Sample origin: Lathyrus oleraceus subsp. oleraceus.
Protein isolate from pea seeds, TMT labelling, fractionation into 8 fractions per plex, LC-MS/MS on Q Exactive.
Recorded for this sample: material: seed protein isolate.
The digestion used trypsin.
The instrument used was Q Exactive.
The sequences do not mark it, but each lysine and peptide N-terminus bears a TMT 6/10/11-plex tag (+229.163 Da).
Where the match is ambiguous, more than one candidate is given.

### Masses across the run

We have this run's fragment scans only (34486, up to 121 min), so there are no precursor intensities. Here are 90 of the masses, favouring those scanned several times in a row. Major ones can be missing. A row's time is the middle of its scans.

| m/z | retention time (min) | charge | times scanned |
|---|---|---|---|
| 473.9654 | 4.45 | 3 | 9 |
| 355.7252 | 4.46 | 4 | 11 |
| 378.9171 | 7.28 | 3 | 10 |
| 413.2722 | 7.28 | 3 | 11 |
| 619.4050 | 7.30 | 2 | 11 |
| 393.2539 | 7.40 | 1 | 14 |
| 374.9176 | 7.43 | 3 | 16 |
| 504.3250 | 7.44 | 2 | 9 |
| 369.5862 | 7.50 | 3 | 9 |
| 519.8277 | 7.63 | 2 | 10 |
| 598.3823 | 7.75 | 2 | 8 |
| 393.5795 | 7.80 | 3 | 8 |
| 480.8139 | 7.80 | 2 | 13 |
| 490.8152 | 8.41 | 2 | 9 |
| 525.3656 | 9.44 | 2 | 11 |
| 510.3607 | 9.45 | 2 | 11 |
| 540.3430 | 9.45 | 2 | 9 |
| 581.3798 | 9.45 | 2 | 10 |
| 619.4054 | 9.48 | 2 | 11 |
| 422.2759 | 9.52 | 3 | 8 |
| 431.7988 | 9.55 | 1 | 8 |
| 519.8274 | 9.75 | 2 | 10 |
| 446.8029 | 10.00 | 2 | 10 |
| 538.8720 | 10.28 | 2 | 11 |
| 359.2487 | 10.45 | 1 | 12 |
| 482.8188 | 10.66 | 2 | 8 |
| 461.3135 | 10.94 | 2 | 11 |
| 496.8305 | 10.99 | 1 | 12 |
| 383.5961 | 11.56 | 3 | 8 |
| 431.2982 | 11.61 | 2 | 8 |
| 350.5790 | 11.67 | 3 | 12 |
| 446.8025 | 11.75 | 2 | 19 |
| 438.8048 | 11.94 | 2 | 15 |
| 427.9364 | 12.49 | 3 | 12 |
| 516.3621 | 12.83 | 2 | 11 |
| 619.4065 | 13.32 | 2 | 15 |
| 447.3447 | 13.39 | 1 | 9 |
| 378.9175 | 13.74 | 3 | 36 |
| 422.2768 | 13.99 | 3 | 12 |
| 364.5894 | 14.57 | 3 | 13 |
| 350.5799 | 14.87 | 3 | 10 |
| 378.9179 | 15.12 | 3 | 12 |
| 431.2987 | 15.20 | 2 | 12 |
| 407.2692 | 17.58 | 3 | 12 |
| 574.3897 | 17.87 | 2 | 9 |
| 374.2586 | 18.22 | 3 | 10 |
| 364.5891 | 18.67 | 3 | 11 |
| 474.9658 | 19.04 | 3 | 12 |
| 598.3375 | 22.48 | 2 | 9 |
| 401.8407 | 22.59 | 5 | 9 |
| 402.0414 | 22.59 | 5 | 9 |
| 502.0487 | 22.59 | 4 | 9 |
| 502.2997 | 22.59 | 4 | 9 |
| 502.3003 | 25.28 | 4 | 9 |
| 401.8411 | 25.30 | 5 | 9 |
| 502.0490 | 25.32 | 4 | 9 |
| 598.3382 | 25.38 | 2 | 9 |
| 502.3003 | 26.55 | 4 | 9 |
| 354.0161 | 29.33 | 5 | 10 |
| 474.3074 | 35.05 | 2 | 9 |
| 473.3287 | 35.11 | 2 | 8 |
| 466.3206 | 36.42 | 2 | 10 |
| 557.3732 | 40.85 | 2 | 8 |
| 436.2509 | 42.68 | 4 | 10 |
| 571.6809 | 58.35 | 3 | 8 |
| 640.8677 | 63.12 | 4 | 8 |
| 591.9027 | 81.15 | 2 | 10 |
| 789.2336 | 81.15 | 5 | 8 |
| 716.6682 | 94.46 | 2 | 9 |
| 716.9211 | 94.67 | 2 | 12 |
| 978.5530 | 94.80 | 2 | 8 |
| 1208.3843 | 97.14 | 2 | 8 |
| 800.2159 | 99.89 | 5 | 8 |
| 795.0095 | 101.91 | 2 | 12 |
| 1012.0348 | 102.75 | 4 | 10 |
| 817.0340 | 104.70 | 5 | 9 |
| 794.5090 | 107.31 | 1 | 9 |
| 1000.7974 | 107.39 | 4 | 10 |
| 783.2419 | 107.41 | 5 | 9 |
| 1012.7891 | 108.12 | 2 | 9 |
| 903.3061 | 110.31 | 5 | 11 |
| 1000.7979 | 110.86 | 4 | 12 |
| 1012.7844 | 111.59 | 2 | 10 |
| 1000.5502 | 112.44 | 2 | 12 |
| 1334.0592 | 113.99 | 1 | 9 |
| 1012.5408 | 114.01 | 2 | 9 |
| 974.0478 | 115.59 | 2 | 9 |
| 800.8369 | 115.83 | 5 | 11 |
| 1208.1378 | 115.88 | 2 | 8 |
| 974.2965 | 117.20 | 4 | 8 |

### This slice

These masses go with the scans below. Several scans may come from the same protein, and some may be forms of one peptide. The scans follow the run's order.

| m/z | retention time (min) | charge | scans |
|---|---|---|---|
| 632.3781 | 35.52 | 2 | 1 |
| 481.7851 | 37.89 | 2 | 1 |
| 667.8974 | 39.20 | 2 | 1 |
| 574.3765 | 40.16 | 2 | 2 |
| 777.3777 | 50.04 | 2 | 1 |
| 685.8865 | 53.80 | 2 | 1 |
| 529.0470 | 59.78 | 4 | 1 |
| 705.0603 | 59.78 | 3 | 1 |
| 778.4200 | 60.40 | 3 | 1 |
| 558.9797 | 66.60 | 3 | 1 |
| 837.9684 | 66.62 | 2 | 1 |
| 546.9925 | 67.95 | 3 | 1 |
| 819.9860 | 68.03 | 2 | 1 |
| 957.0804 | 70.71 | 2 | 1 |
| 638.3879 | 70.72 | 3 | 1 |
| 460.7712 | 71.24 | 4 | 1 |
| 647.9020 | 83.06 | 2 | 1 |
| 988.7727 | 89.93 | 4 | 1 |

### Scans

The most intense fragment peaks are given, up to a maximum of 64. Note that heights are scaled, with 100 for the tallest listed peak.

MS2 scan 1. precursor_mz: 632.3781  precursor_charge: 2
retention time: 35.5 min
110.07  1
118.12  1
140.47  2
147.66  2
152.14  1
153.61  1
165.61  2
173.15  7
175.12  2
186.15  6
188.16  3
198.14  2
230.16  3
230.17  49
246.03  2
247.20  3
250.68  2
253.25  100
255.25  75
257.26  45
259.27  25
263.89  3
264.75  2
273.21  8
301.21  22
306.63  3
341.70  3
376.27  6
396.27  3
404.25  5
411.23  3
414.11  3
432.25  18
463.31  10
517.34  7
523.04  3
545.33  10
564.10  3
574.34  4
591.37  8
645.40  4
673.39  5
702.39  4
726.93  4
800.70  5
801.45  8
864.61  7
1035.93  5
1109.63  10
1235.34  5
ID: AMLQQSK
Conf.: 0.90
Protein: Eukaryotic translation initiation factor 5B (KIW84_065224, A0A9D4WGF9)
Explained peaks: [(376.27, "y1"), (463.31, "y2"), (591.37, "y3"), (301.21, "b1"), (432.25, "b2"), (545.33, "b3"), (673.39, "b4"), (801.45, "b5"), (574.34, "y3-NH3"), (702.39, "y4-NH3"), (273.21, "a1"), (404.25, "a2"), (517.34, "a3"), (645.40, "a4"), (230.17, "cleaved tag")]

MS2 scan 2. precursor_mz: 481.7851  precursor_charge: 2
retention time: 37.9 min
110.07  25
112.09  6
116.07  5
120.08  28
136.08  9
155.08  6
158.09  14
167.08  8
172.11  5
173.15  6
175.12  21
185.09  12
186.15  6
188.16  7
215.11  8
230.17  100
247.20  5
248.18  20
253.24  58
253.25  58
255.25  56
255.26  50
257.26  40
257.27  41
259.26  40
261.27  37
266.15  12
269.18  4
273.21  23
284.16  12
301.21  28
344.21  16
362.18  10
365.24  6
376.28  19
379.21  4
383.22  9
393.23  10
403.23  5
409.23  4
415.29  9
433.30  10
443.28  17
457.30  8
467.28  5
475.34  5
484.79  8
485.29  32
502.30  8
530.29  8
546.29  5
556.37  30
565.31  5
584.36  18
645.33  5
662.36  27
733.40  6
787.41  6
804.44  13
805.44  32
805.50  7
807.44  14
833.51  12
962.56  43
ID: APSVFGR
Conf.: 0.99
Protein: Uncharacterized protein (KIW84_045845, A0A9D4XJL4)
Explained peaks: [(175.12, "y1"), (379.21, "y3"), (565.31, "y5"), (662.36, "y6"), (301.21, "b1"), (485.29, "b3"), (584.36, "b4"), (158.09, "y1-NH3"), (215.11, "y2-NH3"), (362.18, "y3-NH3"), (645.33, "y6-NH3"), (467.28, "b3-H2O"), (273.21, "a1"), (457.30, "a3"), (556.37, "a4"), (962.56, "precursor"), (266.15, "int. PSV-H2O"), (284.16, "int. PSV"), (112.09, "imm R-NH3"), (120.08, "imm F"), (230.17, "cleaved tag")]

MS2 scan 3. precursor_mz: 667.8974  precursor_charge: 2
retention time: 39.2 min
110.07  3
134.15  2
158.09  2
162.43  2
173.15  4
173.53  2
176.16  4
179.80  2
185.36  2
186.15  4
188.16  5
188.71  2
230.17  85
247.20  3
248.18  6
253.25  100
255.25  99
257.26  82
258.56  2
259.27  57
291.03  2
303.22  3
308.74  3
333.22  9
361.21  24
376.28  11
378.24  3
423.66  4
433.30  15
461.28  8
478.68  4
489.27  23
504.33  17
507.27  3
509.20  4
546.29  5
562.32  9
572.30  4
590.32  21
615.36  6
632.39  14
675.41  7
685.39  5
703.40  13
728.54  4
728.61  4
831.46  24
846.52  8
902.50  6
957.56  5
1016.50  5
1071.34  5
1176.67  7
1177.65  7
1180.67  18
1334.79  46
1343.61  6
ID: MQTLQAGK
Conf.: 0.99
Protein: Prefoldin subunit 6 (KIW84_022649, A0A9D4YFF0)
Explained peaks: [(376.28, "y1"), (433.30, "y2"), (504.33, "y3"), (632.39, "y4"), (846.52, "y6"), (361.21, "b1"), (489.27, "b2"), (590.32, "b3"), (703.40, "b4"), (831.46, "b5"), (902.50, "b6"), (615.36, "y4-NH3"), (957.56, "y7-NH3"), (572.30, "b3-H2O"), (685.39, "b4-H2O"), (333.22, "a1"), (461.28, "a2"), (562.32, "a3"), (675.41, "a4"), (1334.79, "precursor"), (230.17, "cleaved tag")]

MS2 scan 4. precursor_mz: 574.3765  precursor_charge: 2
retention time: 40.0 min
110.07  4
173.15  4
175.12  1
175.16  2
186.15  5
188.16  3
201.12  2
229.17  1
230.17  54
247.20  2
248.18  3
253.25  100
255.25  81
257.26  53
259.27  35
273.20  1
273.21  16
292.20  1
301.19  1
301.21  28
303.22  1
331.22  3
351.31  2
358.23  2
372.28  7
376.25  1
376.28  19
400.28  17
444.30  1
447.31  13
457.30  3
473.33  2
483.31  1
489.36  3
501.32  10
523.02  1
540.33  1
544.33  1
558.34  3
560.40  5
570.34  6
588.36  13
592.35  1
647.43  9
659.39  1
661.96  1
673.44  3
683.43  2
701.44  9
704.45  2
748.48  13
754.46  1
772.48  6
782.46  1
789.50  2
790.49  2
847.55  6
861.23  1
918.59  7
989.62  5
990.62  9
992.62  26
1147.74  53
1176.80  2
ID: AVTSLAK
Conf.: 0.99
Protein: Serine-threonine kinase receptor-associated protein (KIW84_060139, A0A9D5A3F5)
Explained peaks: [(376.28, "y1"), (447.31, "y2"), (560.40, "y3"), (647.43, "y4"), (748.48, "y5"), (847.55, "y6"), (301.21, "b1"), (400.28, "b2"), (501.32, "b3"), (588.36, "b4"), (701.44, "b5"), (772.48, "b6"), (483.31, "b3-H2O"), (570.34, "b4-H2O"), (683.43, "b5-H2O"), (754.46, "b6-H2O"), (273.21, "a1"), (372.28, "a2"), (473.33, "a3"), (673.44, "a5"), (1147.74, "precursor"), (230.17, "cleaved tag")]

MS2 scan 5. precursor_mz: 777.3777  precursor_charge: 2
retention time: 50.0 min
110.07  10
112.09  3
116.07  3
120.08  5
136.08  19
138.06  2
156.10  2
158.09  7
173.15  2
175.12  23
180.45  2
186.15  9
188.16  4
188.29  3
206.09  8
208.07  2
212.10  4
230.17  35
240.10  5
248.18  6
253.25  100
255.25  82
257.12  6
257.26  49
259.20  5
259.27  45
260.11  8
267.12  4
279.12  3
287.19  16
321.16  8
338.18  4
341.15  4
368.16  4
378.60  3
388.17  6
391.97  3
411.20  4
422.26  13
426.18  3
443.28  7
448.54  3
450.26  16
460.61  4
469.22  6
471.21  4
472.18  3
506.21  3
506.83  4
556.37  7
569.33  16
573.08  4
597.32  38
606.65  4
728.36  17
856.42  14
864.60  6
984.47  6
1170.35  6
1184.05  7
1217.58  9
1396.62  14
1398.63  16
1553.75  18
ID: GYFMQQTMYR
Conf.: 0.99
Protein: Lactoylglutathione lyase (KIW84_074612, A0A9D4ZYU4)
Explained peaks: [(175.12, "y1"), (338.18, "y2"), (469.22, "y3"), (287.19, "b1"), (450.26, "b2"), (597.32, "b3"), (728.36, "b4"), (856.42, "b5"), (984.47, "b6"), (158.09, "y1-NH3"), (321.16, "y2-NH3"), (259.20, "a1"), (422.26, "a2"), (569.33, "a3"), (1553.75, "precursor"), (388.17, "int. MQQ"), (112.09, "imm R-NH3"), (120.08, "imm F"), (136.08, "imm Y"), (230.17, "cleaved tag")]

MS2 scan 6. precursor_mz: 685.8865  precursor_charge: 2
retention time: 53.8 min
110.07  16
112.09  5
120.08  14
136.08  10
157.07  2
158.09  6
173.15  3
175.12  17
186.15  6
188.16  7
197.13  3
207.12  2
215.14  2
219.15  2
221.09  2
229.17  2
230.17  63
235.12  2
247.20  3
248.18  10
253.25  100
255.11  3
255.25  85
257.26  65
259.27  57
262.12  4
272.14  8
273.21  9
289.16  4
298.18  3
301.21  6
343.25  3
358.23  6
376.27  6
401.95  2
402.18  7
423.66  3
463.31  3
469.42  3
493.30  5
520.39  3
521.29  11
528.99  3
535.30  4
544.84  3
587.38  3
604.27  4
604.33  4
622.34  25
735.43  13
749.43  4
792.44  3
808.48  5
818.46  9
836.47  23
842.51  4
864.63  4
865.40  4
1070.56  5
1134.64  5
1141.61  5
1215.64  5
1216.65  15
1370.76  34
ID: AGYTLTVFNR
Conf.: 0.99
Protein: 3-hydroxyisobutyrate dehydrogenase-like 1, mitochondrial (KIW84_070474, A0A9D4VGU5)
Explained peaks: [(175.12, "y1"), (289.16, "y2"), (535.30, "y4"), (749.43, "y6"), (1070.56, "y9"), (301.21, "b1"), (358.23, "b2"), (521.29, "b3"), (622.34, "b4"), (735.43, "b5"), (836.47, "b6"), (158.09, "y1-NH3"), (272.14, "y2-NH3"), (604.33, "b4-H2O"), (818.46, "b6-H2O"), (273.21, "a1"), (493.30, "a3"), (808.48, "a6"), (1370.76, "precursor"), (112.09, "imm R-NH3"), (120.08, "imm F"), (136.08, "imm Y"), (230.17, "cleaved tag")]

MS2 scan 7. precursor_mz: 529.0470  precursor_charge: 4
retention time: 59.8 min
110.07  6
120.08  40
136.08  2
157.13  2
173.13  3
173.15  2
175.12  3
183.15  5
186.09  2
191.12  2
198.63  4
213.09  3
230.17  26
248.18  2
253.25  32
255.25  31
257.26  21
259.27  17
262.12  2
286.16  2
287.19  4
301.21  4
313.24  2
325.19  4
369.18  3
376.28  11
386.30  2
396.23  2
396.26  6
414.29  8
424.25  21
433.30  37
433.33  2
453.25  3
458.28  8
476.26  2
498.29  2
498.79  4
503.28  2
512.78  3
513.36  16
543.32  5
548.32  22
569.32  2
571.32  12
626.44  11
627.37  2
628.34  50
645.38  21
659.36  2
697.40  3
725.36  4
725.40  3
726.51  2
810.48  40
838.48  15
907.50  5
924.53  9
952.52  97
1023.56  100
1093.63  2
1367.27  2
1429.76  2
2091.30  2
ID: GHFGPINALAFNPDGK
Conf.: 0.99
Protein: Serine-threonine kinase receptor-associated protein (KIW84_060139, A0A9D5A3F5)
Explained peaks: [(376.28, "y1"), (433.30, "y2"), (548.32, "y3"), (645.38, "y4"), (287.19, "b1"), (424.25, "b2"), (571.32, "b3"), (286.16, "b3++"), (628.34, "b4"), (725.40, "b5"), (838.48, "b6"), (952.52, "b7"), (1023.56, "b8"), (627.37, "y4-H2O"), (503.28, "b8-H2O++"), (396.26, "a2"), (543.32, "a3"), (697.40, "a5"), (810.48, "a6"), (924.53, "a7"), (186.09, "int. NA"), (213.09, "int. PD"), (262.12, "int. FN"), (325.19, "int. PIN"), (110.07, "imm H"), (120.08, "imm F"), (230.17, "cleaved tag")]

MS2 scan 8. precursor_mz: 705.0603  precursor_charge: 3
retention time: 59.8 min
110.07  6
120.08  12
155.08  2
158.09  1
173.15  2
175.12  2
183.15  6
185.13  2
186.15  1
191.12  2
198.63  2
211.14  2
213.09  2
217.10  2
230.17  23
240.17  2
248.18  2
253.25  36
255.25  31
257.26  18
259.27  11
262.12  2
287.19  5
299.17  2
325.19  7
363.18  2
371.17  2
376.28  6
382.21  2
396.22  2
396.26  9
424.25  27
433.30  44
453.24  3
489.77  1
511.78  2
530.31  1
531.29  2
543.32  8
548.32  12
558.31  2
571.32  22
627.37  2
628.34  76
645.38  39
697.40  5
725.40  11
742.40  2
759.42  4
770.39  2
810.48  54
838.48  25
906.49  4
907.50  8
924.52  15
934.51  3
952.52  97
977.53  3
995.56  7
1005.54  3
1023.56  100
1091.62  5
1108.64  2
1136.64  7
The same neutral mass as scan 7, in a different charge state and at about the same time. Shared peaks include that scan's b5, b6, b7, b8, y1, y2, y3 and y4.
ID: GHFGPINALAFNPDGK
Conf.: 0.99
Protein: Serine-threonine kinase receptor-associated protein (KIW84_060139, A0A9D5A3F5)
Explained peaks: [(376.28, "y1"), (433.30, "y2"), (548.32, "y3"), (645.38, "y4"), (759.42, "y5"), (906.49, "y6"), (977.53, "y7"), (287.19, "b1"), (424.25, "b2"), (571.32, "b3"), (628.34, "b4"), (725.40, "b5"), (838.48, "b6"), (952.52, "b7"), (1023.56, "b8"), (1136.64, "b9"), (530.31, "y3-H2O"), (531.29, "y3-NH3"), (627.37, "y4-H2O"), (742.40, "y5-NH3"), (934.51, "b7-H2O"), (1005.54, "b8-H2O"), (396.26, "a2"), (543.32, "a3"), (697.40, "a5"), (810.48, "a6"), (924.52, "a7"), (995.56, "a8"), (1108.64, "a9"), (155.08, "int. GP"), (183.15, "int. PI-CO"), (185.13, "int. AL"), (211.14, "int. PI"), (213.09, "int. PD"), (262.12, "int. FN"), (299.17, "int. INA"), (325.19, "int. PIN"), (382.21, "int. GPIN"), (396.22, "int. PINA"), (110.07, "imm H"), (120.08, "imm F"), (230.17, "cleaved tag")]

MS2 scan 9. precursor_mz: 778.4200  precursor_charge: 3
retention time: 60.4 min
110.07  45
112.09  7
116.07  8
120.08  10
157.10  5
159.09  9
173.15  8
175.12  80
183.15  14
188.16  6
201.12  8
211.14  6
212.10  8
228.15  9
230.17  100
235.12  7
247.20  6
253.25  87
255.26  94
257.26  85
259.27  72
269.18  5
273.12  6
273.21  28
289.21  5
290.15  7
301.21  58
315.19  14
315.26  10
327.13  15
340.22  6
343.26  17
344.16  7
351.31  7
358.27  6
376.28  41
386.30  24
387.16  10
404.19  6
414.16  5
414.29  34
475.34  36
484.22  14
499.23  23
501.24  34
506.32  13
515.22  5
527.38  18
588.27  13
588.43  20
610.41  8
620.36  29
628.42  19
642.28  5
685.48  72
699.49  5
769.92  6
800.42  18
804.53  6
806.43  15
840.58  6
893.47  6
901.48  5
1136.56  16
ID: LYNWSQDFNNHPIVK
Conf.: 0.99
Protein: glutathione transferase (KIW84_034320, A0A9D5B4E1)
Explained peaks: [(376.28, "y1"), (475.34, "y2"), (588.43, "y3"), (685.48, "y4"), (343.26, "b1"), (506.32, "b2"), (620.36, "b3"), (806.43, "b4"), (893.47, "b5"), (1136.56, "b7"), (358.27, "y1-H2O"), (315.26, "a1"), (110.07, "imm H"), (120.08, "imm F"), (159.09, "imm W"), (230.17, "cleaved tag")]

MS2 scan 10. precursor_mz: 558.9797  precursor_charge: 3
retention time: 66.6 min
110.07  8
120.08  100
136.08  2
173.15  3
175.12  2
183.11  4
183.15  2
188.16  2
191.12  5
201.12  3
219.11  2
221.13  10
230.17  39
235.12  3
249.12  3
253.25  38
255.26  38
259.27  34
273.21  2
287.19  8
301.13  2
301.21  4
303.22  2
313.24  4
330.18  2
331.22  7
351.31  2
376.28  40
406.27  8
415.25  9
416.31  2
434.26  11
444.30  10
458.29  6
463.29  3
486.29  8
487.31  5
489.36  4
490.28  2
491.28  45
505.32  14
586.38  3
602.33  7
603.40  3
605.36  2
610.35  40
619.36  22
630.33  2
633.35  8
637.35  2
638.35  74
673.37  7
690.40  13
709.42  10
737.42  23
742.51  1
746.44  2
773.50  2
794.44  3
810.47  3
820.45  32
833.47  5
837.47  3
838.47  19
ID: GFGFVTFANEK
Conf.: 0.99
Protein: RRM domain-containing protein (KIW84_074267, A0A9D4VRV7)
Explained peaks: [(376.28, "y1"), (505.32, "y2"), (619.36, "y3"), (690.40, "y4"), (837.47, "y5"), (287.19, "b1"), (434.26, "b2"), (491.28, "b3"), (638.35, "b4"), (737.42, "b5"), (838.47, "b6"), (487.31, "y2-H2O"), (602.33, "y3-NH3"), (673.37, "y4-NH3"), (820.45, "b6-H2O"), (406.27, "a2"), (463.29, "a3"), (610.35, "a4"), (709.42, "a5"), (810.47, "a6"), (183.11, "int. VT-H2O"), (191.12, "int. FA-CO"), (201.12, "int. VT"), (219.11, "int. FA"), (221.13, "int. TF-CO"), (249.12, "int. TF"), (120.08, "imm F"), (230.17, "cleaved tag")]

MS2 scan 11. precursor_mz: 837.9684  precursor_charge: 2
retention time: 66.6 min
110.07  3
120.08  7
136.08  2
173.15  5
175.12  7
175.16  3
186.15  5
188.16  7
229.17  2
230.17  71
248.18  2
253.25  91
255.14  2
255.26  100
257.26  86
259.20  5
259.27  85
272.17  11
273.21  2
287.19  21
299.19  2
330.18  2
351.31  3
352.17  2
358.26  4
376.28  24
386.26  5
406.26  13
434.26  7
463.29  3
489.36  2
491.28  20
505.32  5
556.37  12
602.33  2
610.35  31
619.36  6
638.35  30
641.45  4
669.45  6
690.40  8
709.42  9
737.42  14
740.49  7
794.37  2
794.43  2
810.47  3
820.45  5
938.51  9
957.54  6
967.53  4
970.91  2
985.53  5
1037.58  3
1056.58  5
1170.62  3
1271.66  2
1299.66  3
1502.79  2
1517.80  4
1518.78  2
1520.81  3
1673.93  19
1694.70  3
Same neutral mass as scan 10, at another charge and at about the same time. Shared peaks include that scan's b2, b3, b4, b5, y1, y2, y3 and y4.
ID: GFGFVTFANEK
Conf.: 0.99
Protein: RRM domain-containing protein (KIW84_074267, A0A9D4VRV7)
Explained peaks: [(376.28, "y1"), (505.32, "y2"), (619.36, "y3"), (690.40, "y4"), (938.51, "y6"), (1037.58, "y7"), (287.19, "b1"), (434.26, "b2"), (491.28, "b3"), (638.35, "b4"), (737.42, "b5"), (985.53, "b7"), (1056.58, "b8"), (1170.62, "b9"), (1299.66, "b10"), (358.26, "y1-H2O"), (602.33, "y3-NH3"), (820.45, "b6-H2O"), (967.53, "b7-H2O"), (259.20, "a1"), (406.26, "a2"), (463.29, "a3"), (610.35, "a4"), (709.42, "a5"), (957.54, "a7"), (1271.66, "a10"), (352.17, "int. FGF"), (120.08, "imm F"), (230.17, "cleaved tag")]

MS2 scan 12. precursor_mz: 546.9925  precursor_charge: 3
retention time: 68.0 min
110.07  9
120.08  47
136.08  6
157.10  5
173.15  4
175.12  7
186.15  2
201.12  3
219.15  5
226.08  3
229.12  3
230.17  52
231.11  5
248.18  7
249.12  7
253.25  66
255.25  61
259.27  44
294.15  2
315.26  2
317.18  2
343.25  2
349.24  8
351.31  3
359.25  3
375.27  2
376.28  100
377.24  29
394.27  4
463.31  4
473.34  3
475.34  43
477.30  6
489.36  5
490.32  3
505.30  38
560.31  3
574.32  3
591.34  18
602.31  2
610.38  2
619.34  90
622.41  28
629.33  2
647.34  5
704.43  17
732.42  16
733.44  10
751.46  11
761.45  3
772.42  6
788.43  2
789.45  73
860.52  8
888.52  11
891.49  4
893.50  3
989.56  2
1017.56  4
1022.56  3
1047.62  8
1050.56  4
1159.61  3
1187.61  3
ID: FQNLGVEFVK
Conf.: 0.99
Protein: Lactoylglutathione lyase (KIW84_074612, A0A9D4ZYU4)
Explained peaks: [(376.28, "y1"), (475.34, "y2"), (622.41, "y3"), (751.46, "y4"), (377.24, "b1"), (505.30, "b2"), (619.34, "b3"), (732.42, "b4"), (789.45, "b5"), (888.52, "b6"), (1017.56, "b7"), (359.25, "y1-NH3"), (602.31, "b3-NH3"), (772.42, "b5-NH3"), (349.24, "a1"), (477.30, "a2"), (591.34, "a3"), (704.43, "a4"), (761.45, "a5"), (860.52, "a6"), (989.56, "a7"), (157.10, "int. GV"), (201.12, "int. VE-CO"), (229.12, "int. VE"), (120.08, "imm F"), (230.17, "cleaved tag")]

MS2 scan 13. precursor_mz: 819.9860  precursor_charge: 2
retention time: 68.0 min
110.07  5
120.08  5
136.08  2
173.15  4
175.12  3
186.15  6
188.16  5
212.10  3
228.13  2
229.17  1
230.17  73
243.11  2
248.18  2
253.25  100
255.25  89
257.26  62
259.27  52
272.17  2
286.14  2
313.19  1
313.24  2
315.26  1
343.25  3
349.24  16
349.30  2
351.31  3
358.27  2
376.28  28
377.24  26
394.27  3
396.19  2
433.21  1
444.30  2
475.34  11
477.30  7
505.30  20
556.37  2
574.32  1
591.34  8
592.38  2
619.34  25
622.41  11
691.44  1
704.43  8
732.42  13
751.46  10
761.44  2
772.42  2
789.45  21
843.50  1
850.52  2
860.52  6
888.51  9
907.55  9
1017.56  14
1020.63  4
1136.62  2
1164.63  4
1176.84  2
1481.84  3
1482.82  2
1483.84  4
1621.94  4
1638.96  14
Same neutral mass as scan 12, at another charge and at about the same time. Shared peaks include that scan's b4, b5, b6, b7, y1, y2, y3 and y4.
ID: FQNLGVEFVK
Conf.: 0.99
Protein: Lactoylglutathione lyase (KIW84_074612, A0A9D4ZYU4)
Explained peaks: [(376.28, "y1"), (475.34, "y2"), (622.41, "y3"), (751.46, "y4"), (850.52, "y5"), (907.55, "y6"), (1020.63, "y7"), (377.24, "b1"), (505.30, "b2"), (619.34, "b3"), (732.42, "b4"), (789.45, "b5"), (888.51, "b6"), (1017.56, "b7"), (1164.63, "b8"), (358.27, "y1-H2O"), (772.42, "b5-NH3"), (349.24, "a1"), (477.30, "a2"), (591.34, "a3"), (704.43, "a4"), (860.52, "a6"), (1136.62, "a8"), (1638.96, "precursor"), (286.14, "int. GVE"), (433.21, "int. GVEF"), (120.08, "imm F"), (230.17, "cleaved tag")]

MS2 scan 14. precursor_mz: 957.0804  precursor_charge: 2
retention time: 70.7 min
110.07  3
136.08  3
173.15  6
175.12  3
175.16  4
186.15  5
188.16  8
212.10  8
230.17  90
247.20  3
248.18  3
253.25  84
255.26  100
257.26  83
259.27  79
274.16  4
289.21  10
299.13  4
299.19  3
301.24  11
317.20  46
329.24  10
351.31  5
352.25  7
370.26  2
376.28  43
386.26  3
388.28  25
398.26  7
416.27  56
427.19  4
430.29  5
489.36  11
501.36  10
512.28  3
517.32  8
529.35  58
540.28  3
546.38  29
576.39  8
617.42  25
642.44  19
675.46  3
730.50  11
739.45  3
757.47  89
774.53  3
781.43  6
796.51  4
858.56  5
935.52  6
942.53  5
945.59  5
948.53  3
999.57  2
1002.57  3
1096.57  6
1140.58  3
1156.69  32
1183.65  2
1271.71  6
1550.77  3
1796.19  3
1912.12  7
ID: SVLLDPNSGALAGLK
Conf.: 0.99
Protein: 3-hydroxyisobutyrate dehydrogenase-like 1, mitochondrial (KIW84_070474, A0A9D4VGU5)
Explained peaks: [(376.28, "y1"), (489.36, "y2"), (546.38, "y3"), (617.42, "y4"), (730.50, "y5"), (858.56, "y7"), (945.59, "y8"), (1156.69, "y10"), (1271.71, "y11"), (317.20, "b1"), (416.27, "b2"), (529.35, "b3"), (642.44, "b4"), (757.47, "b5"), (1183.65, "b10"), (398.26, "b2-H2O"), (739.45, "b5-H2O"), (289.21, "a1"), (388.28, "a2"), (501.36, "a3"), (212.10, "int. PN"), (299.13, "int. PNS"), (427.19, "int. PNSGA"), (540.28, "int. PNSGAL"), (230.17, "cleaved tag")]

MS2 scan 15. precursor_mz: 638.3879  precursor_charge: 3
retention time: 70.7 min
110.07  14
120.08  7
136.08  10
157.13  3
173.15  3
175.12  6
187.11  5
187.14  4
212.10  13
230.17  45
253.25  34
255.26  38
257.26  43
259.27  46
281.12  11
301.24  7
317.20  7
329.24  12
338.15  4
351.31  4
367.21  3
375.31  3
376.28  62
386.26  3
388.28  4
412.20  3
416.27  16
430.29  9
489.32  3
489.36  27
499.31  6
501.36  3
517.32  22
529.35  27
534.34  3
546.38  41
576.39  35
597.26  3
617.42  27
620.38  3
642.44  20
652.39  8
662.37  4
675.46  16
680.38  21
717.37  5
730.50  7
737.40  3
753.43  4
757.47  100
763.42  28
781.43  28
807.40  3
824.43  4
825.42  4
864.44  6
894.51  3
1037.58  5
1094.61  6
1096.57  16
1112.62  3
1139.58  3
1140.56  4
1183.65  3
The same neutral mass as scan 14, at another charge and at about the same time. Recurring here: scan 14's b4, b5, b10, y1, y2, y3, y4 and y5.
ID: SVLLDPNSGALAGLK
Conf.: 0.99
Protein: 3-hydroxyisobutyrate dehydrogenase-like 1, mitochondrial (KIW84_070474, A0A9D4VGU5)
Explained peaks: [(376.28, "y1"), (489.36, "y2"), (546.38, "y3"), (617.42, "y4"), (730.50, "y5"), (317.20, "b1"), (416.27, "b2"), (529.35, "b3"), (642.44, "b4"), (757.47, "b5"), (1112.62, "b9"), (1183.65, "b10"), (1037.58, "b8-H2O"), (1094.61, "b9-H2O"), (388.28, "a2"), (501.36, "a3"), (230.17, "cleaved tag")]

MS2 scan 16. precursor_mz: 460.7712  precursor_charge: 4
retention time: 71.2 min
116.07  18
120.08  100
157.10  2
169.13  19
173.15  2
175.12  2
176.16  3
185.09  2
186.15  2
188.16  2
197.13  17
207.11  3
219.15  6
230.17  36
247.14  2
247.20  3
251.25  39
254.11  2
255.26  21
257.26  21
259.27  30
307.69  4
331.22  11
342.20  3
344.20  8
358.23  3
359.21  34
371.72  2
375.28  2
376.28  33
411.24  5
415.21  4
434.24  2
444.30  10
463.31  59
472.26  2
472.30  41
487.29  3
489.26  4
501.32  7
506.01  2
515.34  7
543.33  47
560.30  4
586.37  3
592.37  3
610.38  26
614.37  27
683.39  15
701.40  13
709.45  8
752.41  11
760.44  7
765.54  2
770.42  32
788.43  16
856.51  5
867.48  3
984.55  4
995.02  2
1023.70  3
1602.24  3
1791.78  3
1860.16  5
ID: ELAASSPVFVFSK
Conf.: 0.99
Protein: Glutaredoxin (KIW84_053388, A0A9D5AG68)
Explained peaks: [(376.28, "y1"), (463.31, "y2"), (610.38, "y3"), (709.45, "y4"), (856.51, "y5"), (359.21, "b1"), (472.30, "b2"), (543.33, "b3"), (614.37, "b4"), (701.40, "b5"), (788.43, "b6"), (984.55, "b8"), (592.37, "y3-H2O"), (683.39, "b5-H2O"), (770.42, "b6-H2O"), (867.48, "b7-H2O"), (331.22, "a1"), (444.30, "a2"), (515.34, "a3"), (586.37, "a4"), (760.44, "a6"), (157.10, "int. SP-CO"), (169.13, "int. PV-CO"), (185.09, "int. SP"), (197.13, "int. PV"), (219.15, "int. VF-CO"), (247.14, "int. VF"), (344.20, "int. PVF"), (120.08, "imm F"), (230.17, "cleaved tag")]

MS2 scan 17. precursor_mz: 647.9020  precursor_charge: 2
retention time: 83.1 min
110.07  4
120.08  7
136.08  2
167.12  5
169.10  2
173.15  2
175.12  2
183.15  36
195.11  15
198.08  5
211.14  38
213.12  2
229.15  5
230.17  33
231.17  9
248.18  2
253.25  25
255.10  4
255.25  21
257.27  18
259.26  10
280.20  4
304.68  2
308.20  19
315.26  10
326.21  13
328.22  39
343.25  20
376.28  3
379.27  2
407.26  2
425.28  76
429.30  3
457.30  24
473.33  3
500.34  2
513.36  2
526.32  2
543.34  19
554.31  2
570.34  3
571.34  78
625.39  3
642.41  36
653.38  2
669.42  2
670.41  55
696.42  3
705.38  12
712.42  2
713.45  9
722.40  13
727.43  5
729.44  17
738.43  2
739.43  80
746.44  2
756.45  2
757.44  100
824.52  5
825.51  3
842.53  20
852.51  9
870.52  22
ID: LNNVSLPPLV
Conf.: 0.99
Protein: 3-hydroxyisobutyrate dehydrogenase-like 1, mitochondrial (KIW84_070474, A0A9D4VGU5)
Explained peaks: [(231.17, "y2"), (328.22, "y3"), (425.28, "y4"), (625.39, "y6"), (343.25, "b1"), (457.30, "b2"), (571.34, "b3"), (670.41, "b4"), (757.44, "b5"), (870.52, "b6"), (407.26, "y4-H2O"), (554.31, "b3-NH3"), (653.38, "b4-NH3"), (739.43, "b5-H2O"), (852.51, "b6-H2O"), (315.26, "a1"), (429.30, "a2"), (543.34, "a3"), (642.41, "a4"), (729.44, "a5"), (842.53, "a6"), (167.12, "int. PP-CO"), (183.15, "int. LP-CO"), (195.11, "int. PP"), (211.14, "int. LP"), (308.20, "int. LPP"), (230.17, "cleaved tag")]

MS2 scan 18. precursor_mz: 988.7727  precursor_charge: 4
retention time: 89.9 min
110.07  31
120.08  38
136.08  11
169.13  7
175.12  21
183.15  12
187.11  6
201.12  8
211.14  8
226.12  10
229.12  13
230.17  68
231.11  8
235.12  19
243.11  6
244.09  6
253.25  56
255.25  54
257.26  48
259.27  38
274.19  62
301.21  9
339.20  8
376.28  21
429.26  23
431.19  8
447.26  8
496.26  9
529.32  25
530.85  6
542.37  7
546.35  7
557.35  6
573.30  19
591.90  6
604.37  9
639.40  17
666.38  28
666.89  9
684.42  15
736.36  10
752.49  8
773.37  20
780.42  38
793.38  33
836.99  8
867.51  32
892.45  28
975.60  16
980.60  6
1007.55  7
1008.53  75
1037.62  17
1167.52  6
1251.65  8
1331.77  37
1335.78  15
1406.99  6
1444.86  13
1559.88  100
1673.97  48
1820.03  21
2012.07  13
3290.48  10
ID: AQPLLDIGANLAASPHDVASQSDVVFTIVGYPSDVR
Conf.: 0.90
Protein: 3-hydroxyisobutyrate dehydrogenase-like 1, mitochondrial (KIW84_070474, A0A9D4VGU5)
Explained peaks: [(175.12, "y1"), (274.19, "y2"), (573.30, "y5"), (736.36, "y6"), (793.38, "y7"), (892.45, "y8"), (301.21, "b1"), (429.26, "b2"), (639.40, "b4"), (752.49, "b5"), (867.51, "b6"), (980.60, "b7"), (1037.62, "b8"), (1335.78, "b11"), (243.11, "int. GAN"), (339.20, "int. QPL"), (110.07, "imm H"), (120.08, "imm F"), (136.08, "imm Y"), (230.17, "cleaved tag")]

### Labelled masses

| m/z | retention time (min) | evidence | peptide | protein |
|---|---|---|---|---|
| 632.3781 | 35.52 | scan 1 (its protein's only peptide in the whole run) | AMLQQSK | Eukaryotic translation initiation factor 5B (A0A9D4WGF9) (rests on one peptide) |
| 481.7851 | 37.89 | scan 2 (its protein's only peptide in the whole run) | APSVFGR | Uncharacterized protein (A0A9D4XJL4) (rests on one peptide) |
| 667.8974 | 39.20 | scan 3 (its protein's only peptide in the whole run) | MQTLQAGK | Prefoldin subunit 6 (A0A9D4YFF0) (rests on one peptide) |
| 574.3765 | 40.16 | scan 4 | AVTSLAK | Serine-threonine kinase receptor-associated protein (A0A9D5A3F5) |
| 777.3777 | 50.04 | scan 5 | GYFMQQTMYR | Lactoylglutathione lyase (A0A9D4ZYU4) |
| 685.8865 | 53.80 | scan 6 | AGYTLTVFNR | 3-hydroxyisobutyrate dehydrogenase-like 1, mitochondrial (A0A9D4VGU5) |
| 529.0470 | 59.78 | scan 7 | GHFGPINALAFNPDGK | Serine-threonine kinase receptor-associated protein (A0A9D5A3F5) |
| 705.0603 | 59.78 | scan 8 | GHFGPINALAFNPDGK | Serine-threonine kinase receptor-associated protein (A0A9D5A3F5) |
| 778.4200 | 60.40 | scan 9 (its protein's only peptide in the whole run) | LYNWSQDFNNHPIVK | glutathione transferase (A0A9D5B4E1) (rests on one peptide) |
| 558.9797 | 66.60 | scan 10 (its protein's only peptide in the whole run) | GFGFVTFANEK | RRM domain-containing protein (A0A9D4VRV7) (rests on one peptide) |
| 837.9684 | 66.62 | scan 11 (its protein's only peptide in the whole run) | GFGFVTFANEK | RRM domain-containing protein (A0A9D4VRV7) (rests on one peptide) |
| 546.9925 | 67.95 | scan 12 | FQNLGVEFVK | Lactoylglutathione lyase (A0A9D4ZYU4) |
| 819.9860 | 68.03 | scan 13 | FQNLGVEFVK | Lactoylglutathione lyase (A0A9D4ZYU4) |
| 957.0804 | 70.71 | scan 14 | SVLLDPNSGALAGLK | 3-hydroxyisobutyrate dehydrogenase-like 1, mitochondrial (A0A9D4VGU5) |
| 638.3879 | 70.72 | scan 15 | SVLLDPNSGALAGLK | 3-hydroxyisobutyrate dehydrogenase-like 1, mitochondrial (A0A9D4VGU5) |
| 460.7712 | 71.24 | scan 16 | ELAASSPVFVFSK | Glutaredoxin (A0A9D5AG68) |
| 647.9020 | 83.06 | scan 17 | LNNVSLPPLV | 3-hydroxyisobutyrate dehydrogenase-like 1, mitochondrial (A0A9D4VGU5) |
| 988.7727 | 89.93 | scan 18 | AQPLLDIGANLAASPHDVASQSDVVFTIVGYPSDVR | 3-hydroxyisobutyrate dehydrogenase-like 1, mitochondrial (A0A9D4VGU5) |

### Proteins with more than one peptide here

- Scans 4, 7 and 8: 2 peptides of Serine-threonine kinase receptor-associated protein (KIW84_060139, A0A9D5A3F5). These scans cover residues 212-218 and 305-320 of its 345 residues.
- Scans 5, 12 and 13: 2 peptides of Lactoylglutathione lyase (KIW84_074612, A0A9D4ZYU4). These scans cover residues 108-117 and 222-231 of its 269 residues.
- Scans 6, 14, 15, 17 and 18: 4 peptides of 3-hydroxyisobutyrate dehydrogenase-like 1, mitochondrial (KIW84_070474, A0A9D4VGU5). These scans cover residues 60-69, 74-124 and 325-334 of its 334 residues.